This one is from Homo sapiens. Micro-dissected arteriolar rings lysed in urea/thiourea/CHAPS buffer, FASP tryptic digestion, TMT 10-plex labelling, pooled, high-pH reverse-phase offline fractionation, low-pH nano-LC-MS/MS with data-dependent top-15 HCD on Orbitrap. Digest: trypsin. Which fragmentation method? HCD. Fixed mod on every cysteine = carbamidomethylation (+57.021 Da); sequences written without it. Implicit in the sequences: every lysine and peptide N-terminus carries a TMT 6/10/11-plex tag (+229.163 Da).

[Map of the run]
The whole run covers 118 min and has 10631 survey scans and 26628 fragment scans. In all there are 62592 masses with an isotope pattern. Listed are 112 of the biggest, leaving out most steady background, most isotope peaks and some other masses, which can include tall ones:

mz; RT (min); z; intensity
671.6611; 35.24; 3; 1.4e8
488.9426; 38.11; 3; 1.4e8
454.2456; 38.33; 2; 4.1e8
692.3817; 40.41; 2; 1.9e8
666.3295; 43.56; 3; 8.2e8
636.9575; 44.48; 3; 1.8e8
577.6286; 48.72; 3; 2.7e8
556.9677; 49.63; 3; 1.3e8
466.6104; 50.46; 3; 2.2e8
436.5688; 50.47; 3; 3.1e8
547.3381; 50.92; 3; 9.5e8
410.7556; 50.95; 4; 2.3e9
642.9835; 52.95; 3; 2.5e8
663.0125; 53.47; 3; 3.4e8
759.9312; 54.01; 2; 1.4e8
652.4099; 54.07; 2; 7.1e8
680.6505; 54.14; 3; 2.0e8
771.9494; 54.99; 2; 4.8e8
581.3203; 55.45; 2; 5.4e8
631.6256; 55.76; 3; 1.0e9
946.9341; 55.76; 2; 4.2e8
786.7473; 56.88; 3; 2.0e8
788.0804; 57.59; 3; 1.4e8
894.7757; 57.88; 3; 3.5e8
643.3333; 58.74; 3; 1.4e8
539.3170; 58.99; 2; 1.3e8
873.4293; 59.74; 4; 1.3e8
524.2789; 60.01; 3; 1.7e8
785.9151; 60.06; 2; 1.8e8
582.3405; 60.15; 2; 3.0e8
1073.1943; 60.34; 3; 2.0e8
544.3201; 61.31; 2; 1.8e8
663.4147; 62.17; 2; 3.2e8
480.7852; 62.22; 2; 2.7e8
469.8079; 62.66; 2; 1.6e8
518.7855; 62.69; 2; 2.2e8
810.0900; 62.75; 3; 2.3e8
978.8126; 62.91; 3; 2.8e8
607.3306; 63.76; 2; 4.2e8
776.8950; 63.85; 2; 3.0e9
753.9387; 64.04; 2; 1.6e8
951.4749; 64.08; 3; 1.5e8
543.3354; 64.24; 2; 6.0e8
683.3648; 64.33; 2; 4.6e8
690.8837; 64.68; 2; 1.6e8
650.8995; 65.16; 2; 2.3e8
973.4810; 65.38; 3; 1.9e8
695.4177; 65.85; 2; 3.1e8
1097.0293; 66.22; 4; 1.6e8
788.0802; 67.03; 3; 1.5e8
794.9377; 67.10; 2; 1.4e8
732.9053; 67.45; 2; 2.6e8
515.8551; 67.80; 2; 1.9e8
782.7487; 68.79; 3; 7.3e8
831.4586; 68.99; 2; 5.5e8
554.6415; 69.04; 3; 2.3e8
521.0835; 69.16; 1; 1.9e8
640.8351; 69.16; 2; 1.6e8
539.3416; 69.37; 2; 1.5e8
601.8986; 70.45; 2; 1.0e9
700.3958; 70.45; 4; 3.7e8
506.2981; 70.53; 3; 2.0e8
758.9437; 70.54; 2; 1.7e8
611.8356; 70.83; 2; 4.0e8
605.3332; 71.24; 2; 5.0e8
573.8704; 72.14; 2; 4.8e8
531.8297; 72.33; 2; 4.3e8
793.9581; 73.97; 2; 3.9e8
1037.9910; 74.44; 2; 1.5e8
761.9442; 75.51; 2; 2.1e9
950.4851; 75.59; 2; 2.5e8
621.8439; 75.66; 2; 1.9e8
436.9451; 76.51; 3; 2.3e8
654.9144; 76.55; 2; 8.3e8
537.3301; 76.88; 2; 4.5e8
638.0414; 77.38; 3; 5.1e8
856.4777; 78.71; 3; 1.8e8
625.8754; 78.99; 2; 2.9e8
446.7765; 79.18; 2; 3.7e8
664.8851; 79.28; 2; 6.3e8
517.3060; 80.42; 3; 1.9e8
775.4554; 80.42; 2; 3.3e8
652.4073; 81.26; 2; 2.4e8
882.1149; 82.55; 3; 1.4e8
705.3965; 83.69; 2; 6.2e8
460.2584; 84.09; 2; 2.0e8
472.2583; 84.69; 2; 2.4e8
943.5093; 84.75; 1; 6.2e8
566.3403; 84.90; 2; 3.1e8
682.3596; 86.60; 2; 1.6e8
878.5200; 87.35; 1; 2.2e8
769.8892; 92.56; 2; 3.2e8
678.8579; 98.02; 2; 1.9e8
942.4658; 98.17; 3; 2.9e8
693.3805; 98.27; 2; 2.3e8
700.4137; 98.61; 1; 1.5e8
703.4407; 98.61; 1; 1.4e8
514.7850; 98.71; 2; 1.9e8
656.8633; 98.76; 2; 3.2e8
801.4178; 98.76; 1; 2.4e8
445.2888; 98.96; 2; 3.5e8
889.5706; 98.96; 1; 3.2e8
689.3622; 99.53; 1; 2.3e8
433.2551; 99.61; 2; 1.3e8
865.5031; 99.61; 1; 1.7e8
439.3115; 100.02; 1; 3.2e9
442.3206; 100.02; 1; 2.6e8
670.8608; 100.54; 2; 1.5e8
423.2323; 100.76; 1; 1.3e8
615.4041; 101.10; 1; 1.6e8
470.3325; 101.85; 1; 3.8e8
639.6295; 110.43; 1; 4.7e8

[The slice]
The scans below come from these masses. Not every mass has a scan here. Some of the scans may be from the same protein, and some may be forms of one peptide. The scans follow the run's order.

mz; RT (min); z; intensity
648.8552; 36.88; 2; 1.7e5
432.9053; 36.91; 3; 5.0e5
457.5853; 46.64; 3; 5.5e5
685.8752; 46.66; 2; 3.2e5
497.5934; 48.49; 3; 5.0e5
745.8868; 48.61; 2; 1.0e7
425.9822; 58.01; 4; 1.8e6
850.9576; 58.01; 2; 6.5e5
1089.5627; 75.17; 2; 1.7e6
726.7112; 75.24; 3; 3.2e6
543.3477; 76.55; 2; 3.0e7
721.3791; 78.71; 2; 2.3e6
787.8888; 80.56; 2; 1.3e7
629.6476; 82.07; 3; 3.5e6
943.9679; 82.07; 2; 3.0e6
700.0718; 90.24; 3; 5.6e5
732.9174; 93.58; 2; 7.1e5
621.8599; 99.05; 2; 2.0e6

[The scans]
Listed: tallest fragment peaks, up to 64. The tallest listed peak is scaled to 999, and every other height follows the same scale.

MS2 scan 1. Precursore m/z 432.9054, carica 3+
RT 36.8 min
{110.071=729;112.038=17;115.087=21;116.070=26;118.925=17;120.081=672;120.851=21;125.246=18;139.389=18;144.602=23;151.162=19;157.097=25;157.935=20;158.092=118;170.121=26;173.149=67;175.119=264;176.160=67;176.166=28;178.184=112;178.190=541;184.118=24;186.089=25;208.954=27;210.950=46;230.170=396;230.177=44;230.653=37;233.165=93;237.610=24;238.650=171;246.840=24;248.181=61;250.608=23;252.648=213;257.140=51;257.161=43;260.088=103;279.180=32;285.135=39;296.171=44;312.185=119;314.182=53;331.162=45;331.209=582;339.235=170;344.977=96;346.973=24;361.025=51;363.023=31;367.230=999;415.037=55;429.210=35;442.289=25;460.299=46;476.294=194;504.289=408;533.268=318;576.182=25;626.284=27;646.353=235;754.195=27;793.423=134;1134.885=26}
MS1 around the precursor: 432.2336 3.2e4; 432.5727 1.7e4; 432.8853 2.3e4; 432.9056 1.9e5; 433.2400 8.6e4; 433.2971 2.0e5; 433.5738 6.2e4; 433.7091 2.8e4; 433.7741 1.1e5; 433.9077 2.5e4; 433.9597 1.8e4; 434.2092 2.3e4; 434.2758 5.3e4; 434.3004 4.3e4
Peak annotations: 110.071 -> imm. H, 120.081 -> imm. F, 157.097 -> int GV, 158.092 -> y1-NH3, 175.119 -> y1, 184.118 -> b1++, 230.170 -> whole tag, 252.648 -> b2++, 257.140 -> int HF-CO, 257.161 -> y2-NH3, 260.088 -> int SDG, 285.135 -> int HF, 314.182 -> y3-NH3, 331.209 -> y3, 339.235 -> a1, 367.230 -> b1, 429.210 -> y4-NH3, 476.294 -> a2, 504.289 -> b2, 533.268 -> y5, 646.353 -> y6, 793.423 -> y7
Best match: HHFISDGVR, 99%
Protein: Complement C3 (C3, P01024)

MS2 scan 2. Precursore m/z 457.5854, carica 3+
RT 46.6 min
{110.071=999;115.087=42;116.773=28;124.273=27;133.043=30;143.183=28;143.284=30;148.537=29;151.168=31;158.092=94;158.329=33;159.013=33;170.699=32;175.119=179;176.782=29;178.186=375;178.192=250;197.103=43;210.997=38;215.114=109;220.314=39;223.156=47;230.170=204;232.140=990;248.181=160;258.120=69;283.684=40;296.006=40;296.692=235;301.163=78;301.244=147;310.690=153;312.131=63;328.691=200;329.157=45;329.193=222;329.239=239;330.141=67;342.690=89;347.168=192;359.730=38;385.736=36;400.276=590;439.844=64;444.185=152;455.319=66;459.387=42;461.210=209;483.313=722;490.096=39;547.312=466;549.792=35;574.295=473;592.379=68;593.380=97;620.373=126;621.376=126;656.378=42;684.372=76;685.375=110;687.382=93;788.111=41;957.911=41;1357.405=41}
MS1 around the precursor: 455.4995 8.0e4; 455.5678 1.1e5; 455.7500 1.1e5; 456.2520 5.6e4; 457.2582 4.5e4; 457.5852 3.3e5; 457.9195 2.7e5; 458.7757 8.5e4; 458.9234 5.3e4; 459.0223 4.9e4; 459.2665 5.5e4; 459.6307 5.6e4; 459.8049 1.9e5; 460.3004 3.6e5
Peak annotations: 110.071 -> imm. H, 158.092 -> y1-NH3, 175.119 -> y1, 215.114 -> y2-NH3, 230.170 -> whole tag, 232.140 -> y2, 301.244 -> a1, 329.157 -> y3-H2O, 329.239 -> b1, 330.141 -> y3-NH3, 342.690 -> b4++, 347.168 -> y3, 400.276 -> b2, 444.185 -> y4-NH3, 461.210 -> y4, 483.313 -> b3-CH4SO, 547.312 -> b3, 574.295 -> y5, 620.373 -> b4-CH4SO, 656.378 -> a4, 684.372 -> b4, 687.382 -> y6
Best match: VAM[Oxidation]HILNN[Deamidated]GR, 99%
Protein: Very long-chain specific acyl-CoA dehydrogenase, mitochondrial (ACADVL, P49748)

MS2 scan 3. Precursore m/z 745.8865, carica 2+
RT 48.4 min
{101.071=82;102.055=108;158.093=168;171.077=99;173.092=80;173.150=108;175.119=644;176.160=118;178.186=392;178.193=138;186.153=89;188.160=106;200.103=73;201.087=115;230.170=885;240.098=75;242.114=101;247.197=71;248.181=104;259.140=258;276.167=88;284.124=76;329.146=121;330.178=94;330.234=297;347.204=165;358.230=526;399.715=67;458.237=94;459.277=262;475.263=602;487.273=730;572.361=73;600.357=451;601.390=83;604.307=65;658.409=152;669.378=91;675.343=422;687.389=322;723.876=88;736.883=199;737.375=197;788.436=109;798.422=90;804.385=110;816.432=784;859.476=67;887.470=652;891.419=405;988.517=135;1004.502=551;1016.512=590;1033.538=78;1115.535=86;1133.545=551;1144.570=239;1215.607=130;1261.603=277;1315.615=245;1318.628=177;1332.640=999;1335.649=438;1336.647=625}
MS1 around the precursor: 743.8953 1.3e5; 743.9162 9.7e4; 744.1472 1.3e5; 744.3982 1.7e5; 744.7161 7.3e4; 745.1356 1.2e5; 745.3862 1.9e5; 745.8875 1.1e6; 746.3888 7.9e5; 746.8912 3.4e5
Peak annotations: 101.071 -> imm. Q, 102.055 -> imm. E, 158.093 -> y1-NH3, 173.092 -> int AT, 175.119 -> y1, 200.103 -> int QA, 201.087 -> int EA, 230.170 -> whole tag, 259.140 -> y2-NH3, 276.167 -> y2, 329.146 -> int AEQ, 330.178 -> y3-NH3, 330.234 -> a1, 347.204 -> y3, 358.230 -> b1, 458.237 -> y4-NH3, 459.277 -> a2, 475.263 -> y4, 487.273 -> b2, 572.361 -> a3, 600.357 -> b3, 604.307 -> y5, 669.378 -> b4-H2O, 675.343 -> y6, 687.389 -> b4, 736.883 -> parent-H2O++, 737.375 -> parent-NH3++, 788.436 -> a5, 798.422 -> b5-H2O, 804.385 -> y7, 816.432 -> b5, 859.476 -> a6, 887.470 -> b6, 891.419 -> y8, 988.517 -> a7, 1004.502 -> y9, 1016.512 -> b7, 1115.535 -> y10-H2O, 1133.545 -> y10, 1144.570 -> b8, 1215.607 -> b9
Best match: QELSEAEQATR, 99%
Protein: Complement C3 (C3, P01024)

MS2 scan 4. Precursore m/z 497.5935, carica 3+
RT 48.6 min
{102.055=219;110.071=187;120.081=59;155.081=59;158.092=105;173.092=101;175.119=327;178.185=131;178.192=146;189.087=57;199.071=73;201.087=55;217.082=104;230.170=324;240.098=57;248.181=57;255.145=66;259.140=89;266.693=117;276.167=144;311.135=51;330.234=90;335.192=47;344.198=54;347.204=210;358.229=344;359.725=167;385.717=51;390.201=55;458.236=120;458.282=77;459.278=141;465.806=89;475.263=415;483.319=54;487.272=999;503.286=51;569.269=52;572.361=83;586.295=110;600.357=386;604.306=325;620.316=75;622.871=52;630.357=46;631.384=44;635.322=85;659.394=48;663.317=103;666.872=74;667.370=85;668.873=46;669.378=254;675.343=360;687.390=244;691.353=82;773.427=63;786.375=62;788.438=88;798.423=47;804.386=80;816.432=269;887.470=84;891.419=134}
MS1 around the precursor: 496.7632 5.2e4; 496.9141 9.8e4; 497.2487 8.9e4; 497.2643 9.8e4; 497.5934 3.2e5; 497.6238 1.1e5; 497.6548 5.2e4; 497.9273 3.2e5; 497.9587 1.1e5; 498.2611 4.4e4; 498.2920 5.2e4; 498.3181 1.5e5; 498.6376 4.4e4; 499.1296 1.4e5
The same neutral mass as scan 3, in a different charge state and at about the same time. Recurring here: that scan's y1, y2, y3, y4, y5, y6, y7 and y8.
Peak annotations: 102.055 -> imm. E, 155.081 -> int AT-H2O, 158.092 -> y1-NH3, 173.092 -> int AT, 175.119 -> y1, 189.087 -> int SE-CO, 199.071 -> int SE-H2O, 201.087 -> int EA, 217.082 -> int SE, 230.170 -> whole tag, 259.140 -> y2-NH3, 276.167 -> y2, 330.234 -> a1, 347.204 -> y3, 358.229 -> b1, 458.236 -> y4-NH3, 459.278 -> a2, 475.263 -> y4, 487.272 -> b2, 572.361 -> a3, 586.295 -> y5-H2O, 600.357 -> b3, 604.306 -> y5, 659.394 -> a4, 669.378 -> b4-H2O, 675.343 -> y6, 687.390 -> b4, 786.375 -> y7-H2O, 788.438 -> a5, 798.423 -> b5-H2O, 804.386 -> y7, 816.432 -> b5, 887.470 -> b6, 891.419 -> y8
Best match: QELSEAEQATR, 99%
Protein: Complement C3 (C3, P01024)

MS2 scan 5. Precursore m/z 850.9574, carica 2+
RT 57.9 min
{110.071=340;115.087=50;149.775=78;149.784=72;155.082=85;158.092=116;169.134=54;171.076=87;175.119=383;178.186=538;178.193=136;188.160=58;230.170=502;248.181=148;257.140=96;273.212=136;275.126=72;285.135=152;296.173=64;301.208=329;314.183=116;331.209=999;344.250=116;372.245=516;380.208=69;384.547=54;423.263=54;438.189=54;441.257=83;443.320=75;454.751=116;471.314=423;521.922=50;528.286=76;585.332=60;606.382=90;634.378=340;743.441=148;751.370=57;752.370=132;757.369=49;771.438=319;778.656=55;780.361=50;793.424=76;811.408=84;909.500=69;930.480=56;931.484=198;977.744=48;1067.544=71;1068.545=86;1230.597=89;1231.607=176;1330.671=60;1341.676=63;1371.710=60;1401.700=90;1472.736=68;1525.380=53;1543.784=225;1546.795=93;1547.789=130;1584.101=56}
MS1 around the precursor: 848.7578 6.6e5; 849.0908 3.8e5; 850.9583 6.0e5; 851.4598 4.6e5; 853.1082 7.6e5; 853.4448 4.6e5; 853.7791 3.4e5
Relative to scan 1, the neutral mass is about 404.21 Da heavier. Shared peaks include that scan's y1, y3 and y7. Shifted by that mass, divided by the ion's charge: scan 1's b1 to 771.438 (b5 here), b2++ to 454.751 (b6++ here).
Peak annotations: 110.071 -> imm. H, 158.092 -> y1-NH3, 175.119 -> y1, 230.170 -> whole tag, 257.140 -> int HF-CO, 273.212 -> a1, 275.126 -> int HH, 285.135 -> int HF, 301.208 -> b1, 314.183 -> y3-NH3, 331.209 -> y3, 344.250 -> a2, 372.245 -> b2, 438.189 -> int YHH, 443.320 -> a3, 454.751 -> b6++, 471.314 -> b3, 528.286 -> b7++, 606.382 -> a4, 634.378 -> b4, 743.441 -> a5, 771.438 -> b5, 793.424 -> y7, 930.480 -> y8, 1067.544 -> y9, 1068.545 -> y9 isotope, 1230.597 -> y10
Best match: AAVYHHFISDGVR, 99%
Protein: Complement C3 (C3, P01024)

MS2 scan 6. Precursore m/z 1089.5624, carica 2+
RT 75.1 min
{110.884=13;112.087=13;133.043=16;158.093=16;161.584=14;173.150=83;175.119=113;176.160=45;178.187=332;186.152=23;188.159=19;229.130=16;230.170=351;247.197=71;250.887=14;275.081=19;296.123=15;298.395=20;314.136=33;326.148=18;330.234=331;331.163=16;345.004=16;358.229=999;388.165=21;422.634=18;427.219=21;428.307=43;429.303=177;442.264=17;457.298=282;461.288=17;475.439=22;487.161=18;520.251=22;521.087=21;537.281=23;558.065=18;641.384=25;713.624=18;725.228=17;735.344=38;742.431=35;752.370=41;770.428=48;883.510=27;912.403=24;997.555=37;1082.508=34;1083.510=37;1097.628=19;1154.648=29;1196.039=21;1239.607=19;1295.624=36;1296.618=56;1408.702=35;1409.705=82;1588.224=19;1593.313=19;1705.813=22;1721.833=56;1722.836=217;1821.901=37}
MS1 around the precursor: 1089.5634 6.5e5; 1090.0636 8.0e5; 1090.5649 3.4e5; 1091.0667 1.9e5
Peak annotations: 112.087 -> imm. R-NH3, 133.043 -> imm. C(cam), 158.093 -> y1-NH3, 175.119 -> y1, 229.130 -> y2-NH3, 230.170 -> whole tag, 275.081 -> int CN, 296.123 -> int PSE-H2O, 314.136 -> int PSE, 330.234 -> a1, 358.229 -> b1, 388.165 -> int LCN, 427.219 -> int PSEL, 429.303 -> a2, 457.298 -> b2, 520.251 -> y4-NH3, 537.281 -> y4, 641.384 -> b4, 735.344 -> y6-NH3, 742.431 -> a5, 752.370 -> y6, 770.428 -> b5, 883.510 -> b6, 912.403 -> y7, 997.555 -> b8, 1082.508 -> y9, 1083.510 -> y9 isotope, 1295.624 -> y12, 1296.618 -> y12 isotope, 1408.702 -> y13, 1721.833 -> y16
Best match: QVPSELGGVGLCNTQYAR, 99%
Protein: Very long-chain specific acyl-CoA dehydrogenase, mitochondrial (ACADVL, P49748)

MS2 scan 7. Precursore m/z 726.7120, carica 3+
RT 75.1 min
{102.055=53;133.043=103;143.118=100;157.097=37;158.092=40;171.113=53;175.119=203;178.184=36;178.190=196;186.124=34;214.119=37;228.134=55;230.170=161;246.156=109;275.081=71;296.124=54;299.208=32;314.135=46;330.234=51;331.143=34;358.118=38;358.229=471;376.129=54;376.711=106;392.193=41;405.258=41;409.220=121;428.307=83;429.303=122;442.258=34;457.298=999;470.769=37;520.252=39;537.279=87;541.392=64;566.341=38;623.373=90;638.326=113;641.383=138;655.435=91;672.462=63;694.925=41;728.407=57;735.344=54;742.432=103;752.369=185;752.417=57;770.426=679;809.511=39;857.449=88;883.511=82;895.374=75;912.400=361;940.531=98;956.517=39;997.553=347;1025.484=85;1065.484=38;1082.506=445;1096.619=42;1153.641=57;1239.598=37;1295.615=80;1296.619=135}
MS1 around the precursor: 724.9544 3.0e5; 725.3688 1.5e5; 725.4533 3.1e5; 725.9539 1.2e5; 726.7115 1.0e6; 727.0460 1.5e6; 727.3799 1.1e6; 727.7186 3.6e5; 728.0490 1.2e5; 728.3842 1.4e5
The same neutral mass as scan 6, in a different charge state and at about the same time. The peaks in common include scan 6's b6, b8, y1, y4, y6, y7, y9 and y12.
Peak annotations: 102.055 -> imm. E, 133.043 -> imm. C(cam), 143.118 -> int LG-CO, 157.097 -> int GV, 158.092 -> y1-NH3, 171.113 -> int LG, 175.119 -> y1, 214.119 -> int GGV, 228.134 -> int LGG, 230.170 -> whole tag, 246.156 -> y2, 275.081 -> int CN, 296.124 -> int PSE-H2O, 314.135 -> int PSE, 330.234 -> a1, 331.143 -> int GLC, 358.118 -> int CNT-H2O, 358.229 -> b1, 376.129 -> int CNT, 392.193 -> y3-NH3, 409.220 -> y3, 429.303 -> a2, 457.298 -> b2, 520.252 -> y4-NH3, 537.279 -> y4, 623.373 -> b4-H2O, 638.326 -> y5, 641.383 -> b4, 735.344 -> y6-NH3, 742.432 -> a5, 752.369 -> y6, 752.417 -> b5-H2O, 770.426 -> b5, 883.511 -> b6, 895.374 -> y7-NH3, 912.400 -> y7, 940.531 -> b7, 997.553 -> b8, 1025.484 -> y8, 1065.484 -> y9-NH3, 1082.506 -> y9, 1096.619 -> b9, 1153.641 -> b10, 1295.615 -> y12
Best match: QVPSELGGVGLCNTQYAR, 99%
Protein: Very long-chain specific acyl-CoA dehydrogenase, mitochondrial (ACADVL, P49748)

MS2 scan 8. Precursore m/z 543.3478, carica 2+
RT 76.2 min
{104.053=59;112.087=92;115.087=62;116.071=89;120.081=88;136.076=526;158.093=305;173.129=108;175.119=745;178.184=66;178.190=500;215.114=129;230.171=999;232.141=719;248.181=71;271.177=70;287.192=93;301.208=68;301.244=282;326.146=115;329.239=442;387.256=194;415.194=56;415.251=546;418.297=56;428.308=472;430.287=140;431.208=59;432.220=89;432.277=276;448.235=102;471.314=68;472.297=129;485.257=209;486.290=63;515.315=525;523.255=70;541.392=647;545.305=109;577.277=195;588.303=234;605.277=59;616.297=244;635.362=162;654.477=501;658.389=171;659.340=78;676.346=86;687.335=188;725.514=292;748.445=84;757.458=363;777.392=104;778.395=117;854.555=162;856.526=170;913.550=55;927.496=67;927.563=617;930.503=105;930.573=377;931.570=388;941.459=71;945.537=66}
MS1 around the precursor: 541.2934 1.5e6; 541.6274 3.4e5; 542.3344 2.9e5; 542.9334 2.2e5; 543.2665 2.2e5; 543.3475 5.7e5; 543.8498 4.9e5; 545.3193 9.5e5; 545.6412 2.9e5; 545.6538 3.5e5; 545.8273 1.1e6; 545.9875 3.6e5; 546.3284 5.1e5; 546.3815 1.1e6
Peak annotations: 112.087 -> imm. R-NH3, 158.093 -> y1-NH3, 175.119 -> y1, 215.114 -> y2-NH3, 230.171 -> whole tag, 232.141 -> y2, 301.244 -> a1, 329.239 -> b1, 415.194 -> y4-NH3, 428.308 -> b2, 432.220 -> y4, 541.392 -> b3, 545.305 -> y5, 654.477 -> b4, 658.389 -> y6, 725.514 -> b5, 757.458 -> y7, 854.555 -> b6
Best match: VVLLAEGR, 99%
Protein: S-adenosylhomocysteine hydrolase-like protein 1 (AHCYL1, O43865)

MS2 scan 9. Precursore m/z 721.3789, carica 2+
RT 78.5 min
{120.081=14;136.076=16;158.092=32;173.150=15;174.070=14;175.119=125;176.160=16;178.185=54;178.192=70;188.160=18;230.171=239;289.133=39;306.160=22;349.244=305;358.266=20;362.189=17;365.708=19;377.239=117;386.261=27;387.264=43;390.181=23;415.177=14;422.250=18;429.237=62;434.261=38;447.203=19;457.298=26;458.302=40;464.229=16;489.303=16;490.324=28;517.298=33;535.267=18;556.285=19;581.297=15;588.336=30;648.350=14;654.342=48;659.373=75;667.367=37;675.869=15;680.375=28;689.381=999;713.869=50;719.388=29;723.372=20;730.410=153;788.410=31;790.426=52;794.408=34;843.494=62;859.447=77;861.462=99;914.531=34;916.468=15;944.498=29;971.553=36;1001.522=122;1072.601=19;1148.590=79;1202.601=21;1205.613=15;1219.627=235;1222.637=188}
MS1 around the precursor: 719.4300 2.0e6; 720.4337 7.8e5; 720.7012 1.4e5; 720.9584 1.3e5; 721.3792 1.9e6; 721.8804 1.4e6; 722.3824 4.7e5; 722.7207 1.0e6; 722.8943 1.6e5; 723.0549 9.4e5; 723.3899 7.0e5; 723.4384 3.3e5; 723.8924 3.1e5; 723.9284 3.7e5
Peak annotations: 120.081 -> imm. F, 158.092 -> y1-NH3, 175.119 -> y1, 230.171 -> whole tag, 289.133 -> y2-NH3, 306.160 -> y2, 349.244 -> a1, 377.239 -> b1, 390.181 -> y3-NH3, 434.261 -> b2, 447.203 -> y4-NH3, 464.229 -> y4, 517.298 -> b3-CH4SO, 535.267 -> y5, 581.297 -> b3, 588.336 -> b4-CH4SO, 648.350 -> y6, 659.373 -> b5-CH4SO, 689.381 -> parent-CH4SO++, 719.388 -> y7, 723.372 -> b5, 730.410 -> b6-CH4SO, 790.426 -> y8, 794.408 -> b6, 843.494 -> b7-CH4SO, 861.462 -> y9, 914.531 -> b8-CH4SO, 944.498 -> y10-CH4SO, 971.553 -> b9-CH4SO, 1001.522 -> y11-CH4SO, 1072.601 -> b10-CH4SO
Best match: FGM[Oxidation]AAALAGTMR, 99%
Protein: Very long-chain specific acyl-CoA dehydrogenase, mitochondrial (ACADVL, P49748)

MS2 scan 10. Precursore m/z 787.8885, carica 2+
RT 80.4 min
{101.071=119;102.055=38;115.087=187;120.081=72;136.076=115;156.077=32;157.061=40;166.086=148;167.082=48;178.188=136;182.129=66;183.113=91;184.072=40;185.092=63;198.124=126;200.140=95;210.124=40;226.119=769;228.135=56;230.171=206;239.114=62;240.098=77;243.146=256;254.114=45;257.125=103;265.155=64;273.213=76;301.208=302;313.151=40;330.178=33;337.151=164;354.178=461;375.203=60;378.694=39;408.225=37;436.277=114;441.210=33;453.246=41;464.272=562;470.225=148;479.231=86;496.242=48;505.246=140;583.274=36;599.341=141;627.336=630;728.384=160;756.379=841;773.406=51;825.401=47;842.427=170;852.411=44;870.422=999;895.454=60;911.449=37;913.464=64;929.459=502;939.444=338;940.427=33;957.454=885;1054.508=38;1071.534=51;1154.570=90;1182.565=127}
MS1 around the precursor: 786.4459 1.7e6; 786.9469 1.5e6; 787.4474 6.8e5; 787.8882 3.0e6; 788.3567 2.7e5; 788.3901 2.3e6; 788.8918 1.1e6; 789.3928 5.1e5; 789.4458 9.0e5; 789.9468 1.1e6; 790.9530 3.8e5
Peak annotations: 101.071 -> imm. Q, 102.055 -> imm. E, 120.081 -> imm. F, 136.076 -> imm. Y, 166.086 -> y1, 167.082 -> int SP-H2O, 185.092 -> int SP, 198.124 -> int PQ-CO, 200.140 -> int QV-CO, 226.119 -> int PQ, 228.135 -> int QV, 230.171 -> whole tag, 257.125 -> int QQ, 265.155 -> y2, 273.213 -> a1, 301.208 -> b1, 313.151 -> int SPQ, 354.178 -> int PQQ, 375.203 -> y3-H2O, 436.277 -> a2, 441.210 -> int SPQQ, 453.246 -> int PQQV, 464.272 -> b2, 599.341 -> a3, 627.336 -> b3, 728.384 -> a4, 756.379 -> b4, 842.427 -> a5, 852.411 -> b5-H2O, 870.422 -> b5, 929.459 -> a6, 939.444 -> b6-H2O, 940.427 -> b6-NH3, 957.454 -> b6, 1054.508 -> b7, 1154.570 -> a8, 1182.565 -> b8
Best match: AYYENSPQQVF, 99%
Protein: Complement C3 (C3, P01024)

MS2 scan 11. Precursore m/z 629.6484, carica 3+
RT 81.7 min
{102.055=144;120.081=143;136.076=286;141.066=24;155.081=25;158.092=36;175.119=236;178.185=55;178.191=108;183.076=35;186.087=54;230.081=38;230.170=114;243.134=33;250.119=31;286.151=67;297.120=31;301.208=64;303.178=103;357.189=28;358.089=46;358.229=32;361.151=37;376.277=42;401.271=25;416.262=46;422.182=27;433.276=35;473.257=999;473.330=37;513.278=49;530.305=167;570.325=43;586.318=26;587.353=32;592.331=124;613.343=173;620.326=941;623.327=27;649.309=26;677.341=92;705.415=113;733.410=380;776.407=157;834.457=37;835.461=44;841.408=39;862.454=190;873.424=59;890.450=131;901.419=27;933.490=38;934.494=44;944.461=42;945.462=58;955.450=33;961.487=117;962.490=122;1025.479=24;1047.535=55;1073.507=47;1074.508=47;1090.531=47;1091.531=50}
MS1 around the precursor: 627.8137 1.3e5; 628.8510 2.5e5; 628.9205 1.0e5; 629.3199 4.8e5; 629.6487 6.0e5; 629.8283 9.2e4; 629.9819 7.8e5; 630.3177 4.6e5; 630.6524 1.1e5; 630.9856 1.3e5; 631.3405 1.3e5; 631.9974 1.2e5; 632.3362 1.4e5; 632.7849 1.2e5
Peak annotations: 102.055 -> imm. E, 120.081 -> imm. F, 136.076 -> imm. Y, 158.092 -> y1-NH3, 175.119 -> y1, 186.087 -> int AN, 230.170 -> whole tag, 243.134 -> int LE, 286.151 -> y2-NH3, 301.208 -> b1, 303.178 -> y2, 358.229 -> b2, 416.262 -> y3, 473.257 -> b3, 513.278 -> y4-NH3, 530.305 -> y4, 592.331 -> a4, 613.343 -> y5-CH4SO, 620.326 -> b4, 677.341 -> y5, 705.415 -> a5, 733.410 -> b5, 776.407 -> y6-CH4SO, 834.457 -> a6, 862.454 -> b6, 890.450 -> y7-CH4SO, 933.490 -> b7, 934.494 -> b7 isotope, 961.487 -> y8-CH4SO, 962.490 -> y8-CH4SO isotope, 1025.479 -> y8, 1047.535 -> b8, 1090.531 -> y9-CH4SO, 1091.531 -> y9-CH4SO isotope
Best match: AGDFLEANYM[Oxidation]NLQR, 99%
Protein: Complement C3 (C3, P01024)

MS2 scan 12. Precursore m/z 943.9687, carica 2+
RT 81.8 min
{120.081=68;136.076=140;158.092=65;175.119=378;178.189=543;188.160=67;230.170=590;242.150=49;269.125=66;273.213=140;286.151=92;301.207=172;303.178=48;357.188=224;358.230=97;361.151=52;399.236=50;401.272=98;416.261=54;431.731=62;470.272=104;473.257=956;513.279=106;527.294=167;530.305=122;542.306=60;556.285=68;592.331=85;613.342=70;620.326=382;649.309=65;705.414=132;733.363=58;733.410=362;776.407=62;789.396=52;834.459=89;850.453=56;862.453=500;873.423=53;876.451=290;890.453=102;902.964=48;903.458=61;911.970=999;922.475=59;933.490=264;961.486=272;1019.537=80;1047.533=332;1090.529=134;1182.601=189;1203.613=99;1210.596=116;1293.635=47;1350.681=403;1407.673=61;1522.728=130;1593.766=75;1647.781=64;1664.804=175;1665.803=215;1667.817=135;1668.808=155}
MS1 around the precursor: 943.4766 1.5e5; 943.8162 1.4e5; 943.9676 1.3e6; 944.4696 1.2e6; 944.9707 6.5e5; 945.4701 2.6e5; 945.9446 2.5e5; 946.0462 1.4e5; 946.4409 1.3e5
The same neutral mass as scan 11, in a different charge state and at about the same time. The peaks in common include that scan's b5, b6, b7, b8, y1, y2, y3 and y4.
Peak annotations: 120.081 -> imm. F, 136.076 -> imm. Y, 158.092 -> y1-NH3, 175.119 -> y1, 230.170 -> whole tag, 242.150 -> int LQ, 273.213 -> a1, 286.151 -> y2-NH3, 301.207 -> b1, 303.178 -> y2, 358.230 -> b2, 399.236 -> y3-NH3, 416.261 -> y3, 473.257 -> b3, 513.279 -> y4-NH3, 530.305 -> y4, 592.331 -> a4, 613.342 -> y5-CH4SO, 620.326 -> b4, 705.414 -> a5, 733.410 -> b5, 776.407 -> y6-CH4SO, 834.459 -> a6, 862.453 -> b6, 890.453 -> y7-CH4SO, 911.970 -> parent-CH4SO++, 933.490 -> b7, 961.486 -> y8-CH4SO, 1019.537 -> a8, 1047.533 -> b8, 1090.529 -> y9-CH4SO, 1182.601 -> a9, 1203.613 -> y10-CH4SO, 1210.596 -> b9, 1293.635 -> b10-CH4SO, 1350.681 -> y11-CH4SO, 1407.673 -> b11-CH4SO, 1522.728 -> y13-CH4SO
Best match: AGDFLEANYM[Oxidation]NLQR, 99%
Protein: Complement C3 (C3, P01024)

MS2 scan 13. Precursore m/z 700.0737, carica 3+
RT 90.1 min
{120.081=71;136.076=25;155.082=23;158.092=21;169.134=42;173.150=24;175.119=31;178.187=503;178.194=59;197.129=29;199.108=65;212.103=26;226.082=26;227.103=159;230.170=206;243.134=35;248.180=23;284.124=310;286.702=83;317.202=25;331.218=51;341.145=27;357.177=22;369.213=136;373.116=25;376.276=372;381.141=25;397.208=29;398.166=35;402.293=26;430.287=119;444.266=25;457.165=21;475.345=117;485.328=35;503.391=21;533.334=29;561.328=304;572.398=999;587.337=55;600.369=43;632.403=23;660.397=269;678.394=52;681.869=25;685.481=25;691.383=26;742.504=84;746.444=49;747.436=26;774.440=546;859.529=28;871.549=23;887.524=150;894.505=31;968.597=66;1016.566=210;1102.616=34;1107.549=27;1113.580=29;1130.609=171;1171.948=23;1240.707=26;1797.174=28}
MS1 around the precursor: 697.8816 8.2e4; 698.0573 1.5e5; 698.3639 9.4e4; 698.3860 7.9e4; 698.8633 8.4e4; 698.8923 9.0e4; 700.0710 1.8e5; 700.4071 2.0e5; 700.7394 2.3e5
Peak annotations: 169.134 -> int PV-CO, 197.129 -> int PV, 199.108 -> int PE-CO, 212.103 -> int NP, 227.103 -> int PE, 230.170 -> whole tag, 243.134 -> int IE, 284.124 -> int PEG, 286.702 -> y3++, 331.218 -> b1, 341.145 -> int ENP, 357.177 -> int NIE, 376.276 -> y1, 397.208 -> int PEGI, 398.166 -> int NPEG, 402.293 -> a2, 430.287 -> b2, 475.345 -> y2, 533.334 -> a3, 561.328 -> b3, 572.398 -> y3, 632.403 -> a4, 660.397 -> b4, 685.481 -> y4, 742.504 -> y5, 746.444 -> a5, 774.440 -> b5, 859.529 -> a6, 871.549 -> y6, 887.524 -> b6, 968.597 -> y7, 1016.566 -> b7, 1102.616 -> a8, 1113.580 -> b8-NH3, 1130.609 -> b8
Best match: TVMVNIENPEGIPVK, 99%
Protein: Complement C3 (C3, P01024)

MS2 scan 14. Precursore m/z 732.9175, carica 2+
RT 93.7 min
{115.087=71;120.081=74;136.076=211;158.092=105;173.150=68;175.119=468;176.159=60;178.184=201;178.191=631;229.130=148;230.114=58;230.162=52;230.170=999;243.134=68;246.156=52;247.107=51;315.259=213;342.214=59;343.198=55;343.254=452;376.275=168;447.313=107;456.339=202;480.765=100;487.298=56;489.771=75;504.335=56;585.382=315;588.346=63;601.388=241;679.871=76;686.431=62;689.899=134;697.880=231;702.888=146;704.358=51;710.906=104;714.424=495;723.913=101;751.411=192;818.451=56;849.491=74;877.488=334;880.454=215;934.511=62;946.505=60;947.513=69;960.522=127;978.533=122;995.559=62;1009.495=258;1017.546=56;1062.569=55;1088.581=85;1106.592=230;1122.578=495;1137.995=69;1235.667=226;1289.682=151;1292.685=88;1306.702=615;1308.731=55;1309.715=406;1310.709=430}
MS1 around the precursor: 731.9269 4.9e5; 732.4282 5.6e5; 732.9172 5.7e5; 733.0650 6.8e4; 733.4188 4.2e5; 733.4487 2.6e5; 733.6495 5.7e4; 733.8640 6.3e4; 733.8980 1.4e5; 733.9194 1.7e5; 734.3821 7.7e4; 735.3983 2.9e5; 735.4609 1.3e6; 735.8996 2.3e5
Peak annotations: 136.076 -> imm. Y, 158.092 -> y1-NH3, 175.119 -> y1, 229.130 -> y2-NH3, 230.114 -> int TQ, 230.170 -> whole tag, 243.134 -> int LE, 246.156 -> y2, 315.259 -> a1, 342.214 -> y3-NH3, 343.198 -> int TQL, 343.254 -> b1, 456.339 -> b2, 487.298 -> y4, 585.382 -> b3, 588.346 -> y5, 686.431 -> a4, 714.424 -> b4, 723.913 -> parent-H2O++, 751.411 -> y6, 849.491 -> a5, 877.488 -> b5, 880.454 -> y7, 960.522 -> b6-H2O, 978.533 -> b6, 1009.495 -> y8, 1088.581 -> b7-H2O, 1106.592 -> b7, 1122.578 -> y9
Best match: LLEEYTQLAR, 99%
Protein: Deaminated glutathione amidase (NIT1, Q86X76)

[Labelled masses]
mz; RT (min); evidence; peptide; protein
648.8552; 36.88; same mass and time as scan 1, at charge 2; HHFISDGVR; C3
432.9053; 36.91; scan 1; HHFISDGVR; C3
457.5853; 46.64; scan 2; VAM[Oxidation]HILNN[Deamidated]GR; ACADVL
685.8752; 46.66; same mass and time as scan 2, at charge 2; VAM[Oxidation]HILNN[Deamidated]GR; ACADVL
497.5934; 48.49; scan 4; QELSEAEQATR; C3
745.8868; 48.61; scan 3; QELSEAEQATR; C3
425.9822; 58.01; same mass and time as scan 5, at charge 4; AAVYHHFISDGVR; C3
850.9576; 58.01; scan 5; AAVYHHFISDGVR; C3
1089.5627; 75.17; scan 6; QVPSELGGVGLCNTQYAR; ACADVL
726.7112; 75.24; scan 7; QVPSELGGVGLCNTQYAR; ACADVL
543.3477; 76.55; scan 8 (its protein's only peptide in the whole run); VVLLAEGR; AHCYL1 (rests on one peptide)
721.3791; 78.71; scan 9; FGM[Oxidation]AAALAGTMR; ACADVL
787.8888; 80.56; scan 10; AYYENSPQQVF; C3
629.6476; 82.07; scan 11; AGDFLEANYM[Oxidation]NLQR; C3
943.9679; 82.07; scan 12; AGDFLEANYM[Oxidation]NLQR; C3
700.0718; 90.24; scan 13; TVMVNIENPEGIPVK; C3
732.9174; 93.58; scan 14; LLEEYTQLAR; NIT1
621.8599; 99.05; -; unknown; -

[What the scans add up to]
- Scans 1, 3, 4, 5, 10, 11, 12 and 13: 6 peptides of Complement C3 (C3, P01024). These scans cover residues 162-176, 208-218, 429-439, 914-926 and 1172-1185 of its 1663 residues.
- Scans 2, 6, 7 and 9: 3 peptides of Very long-chain specific acyl-CoA dehydrogenase, mitochondrial (ACADVL, P49748). These scans cover residues 145-162 and 332-353 of its 655 residues.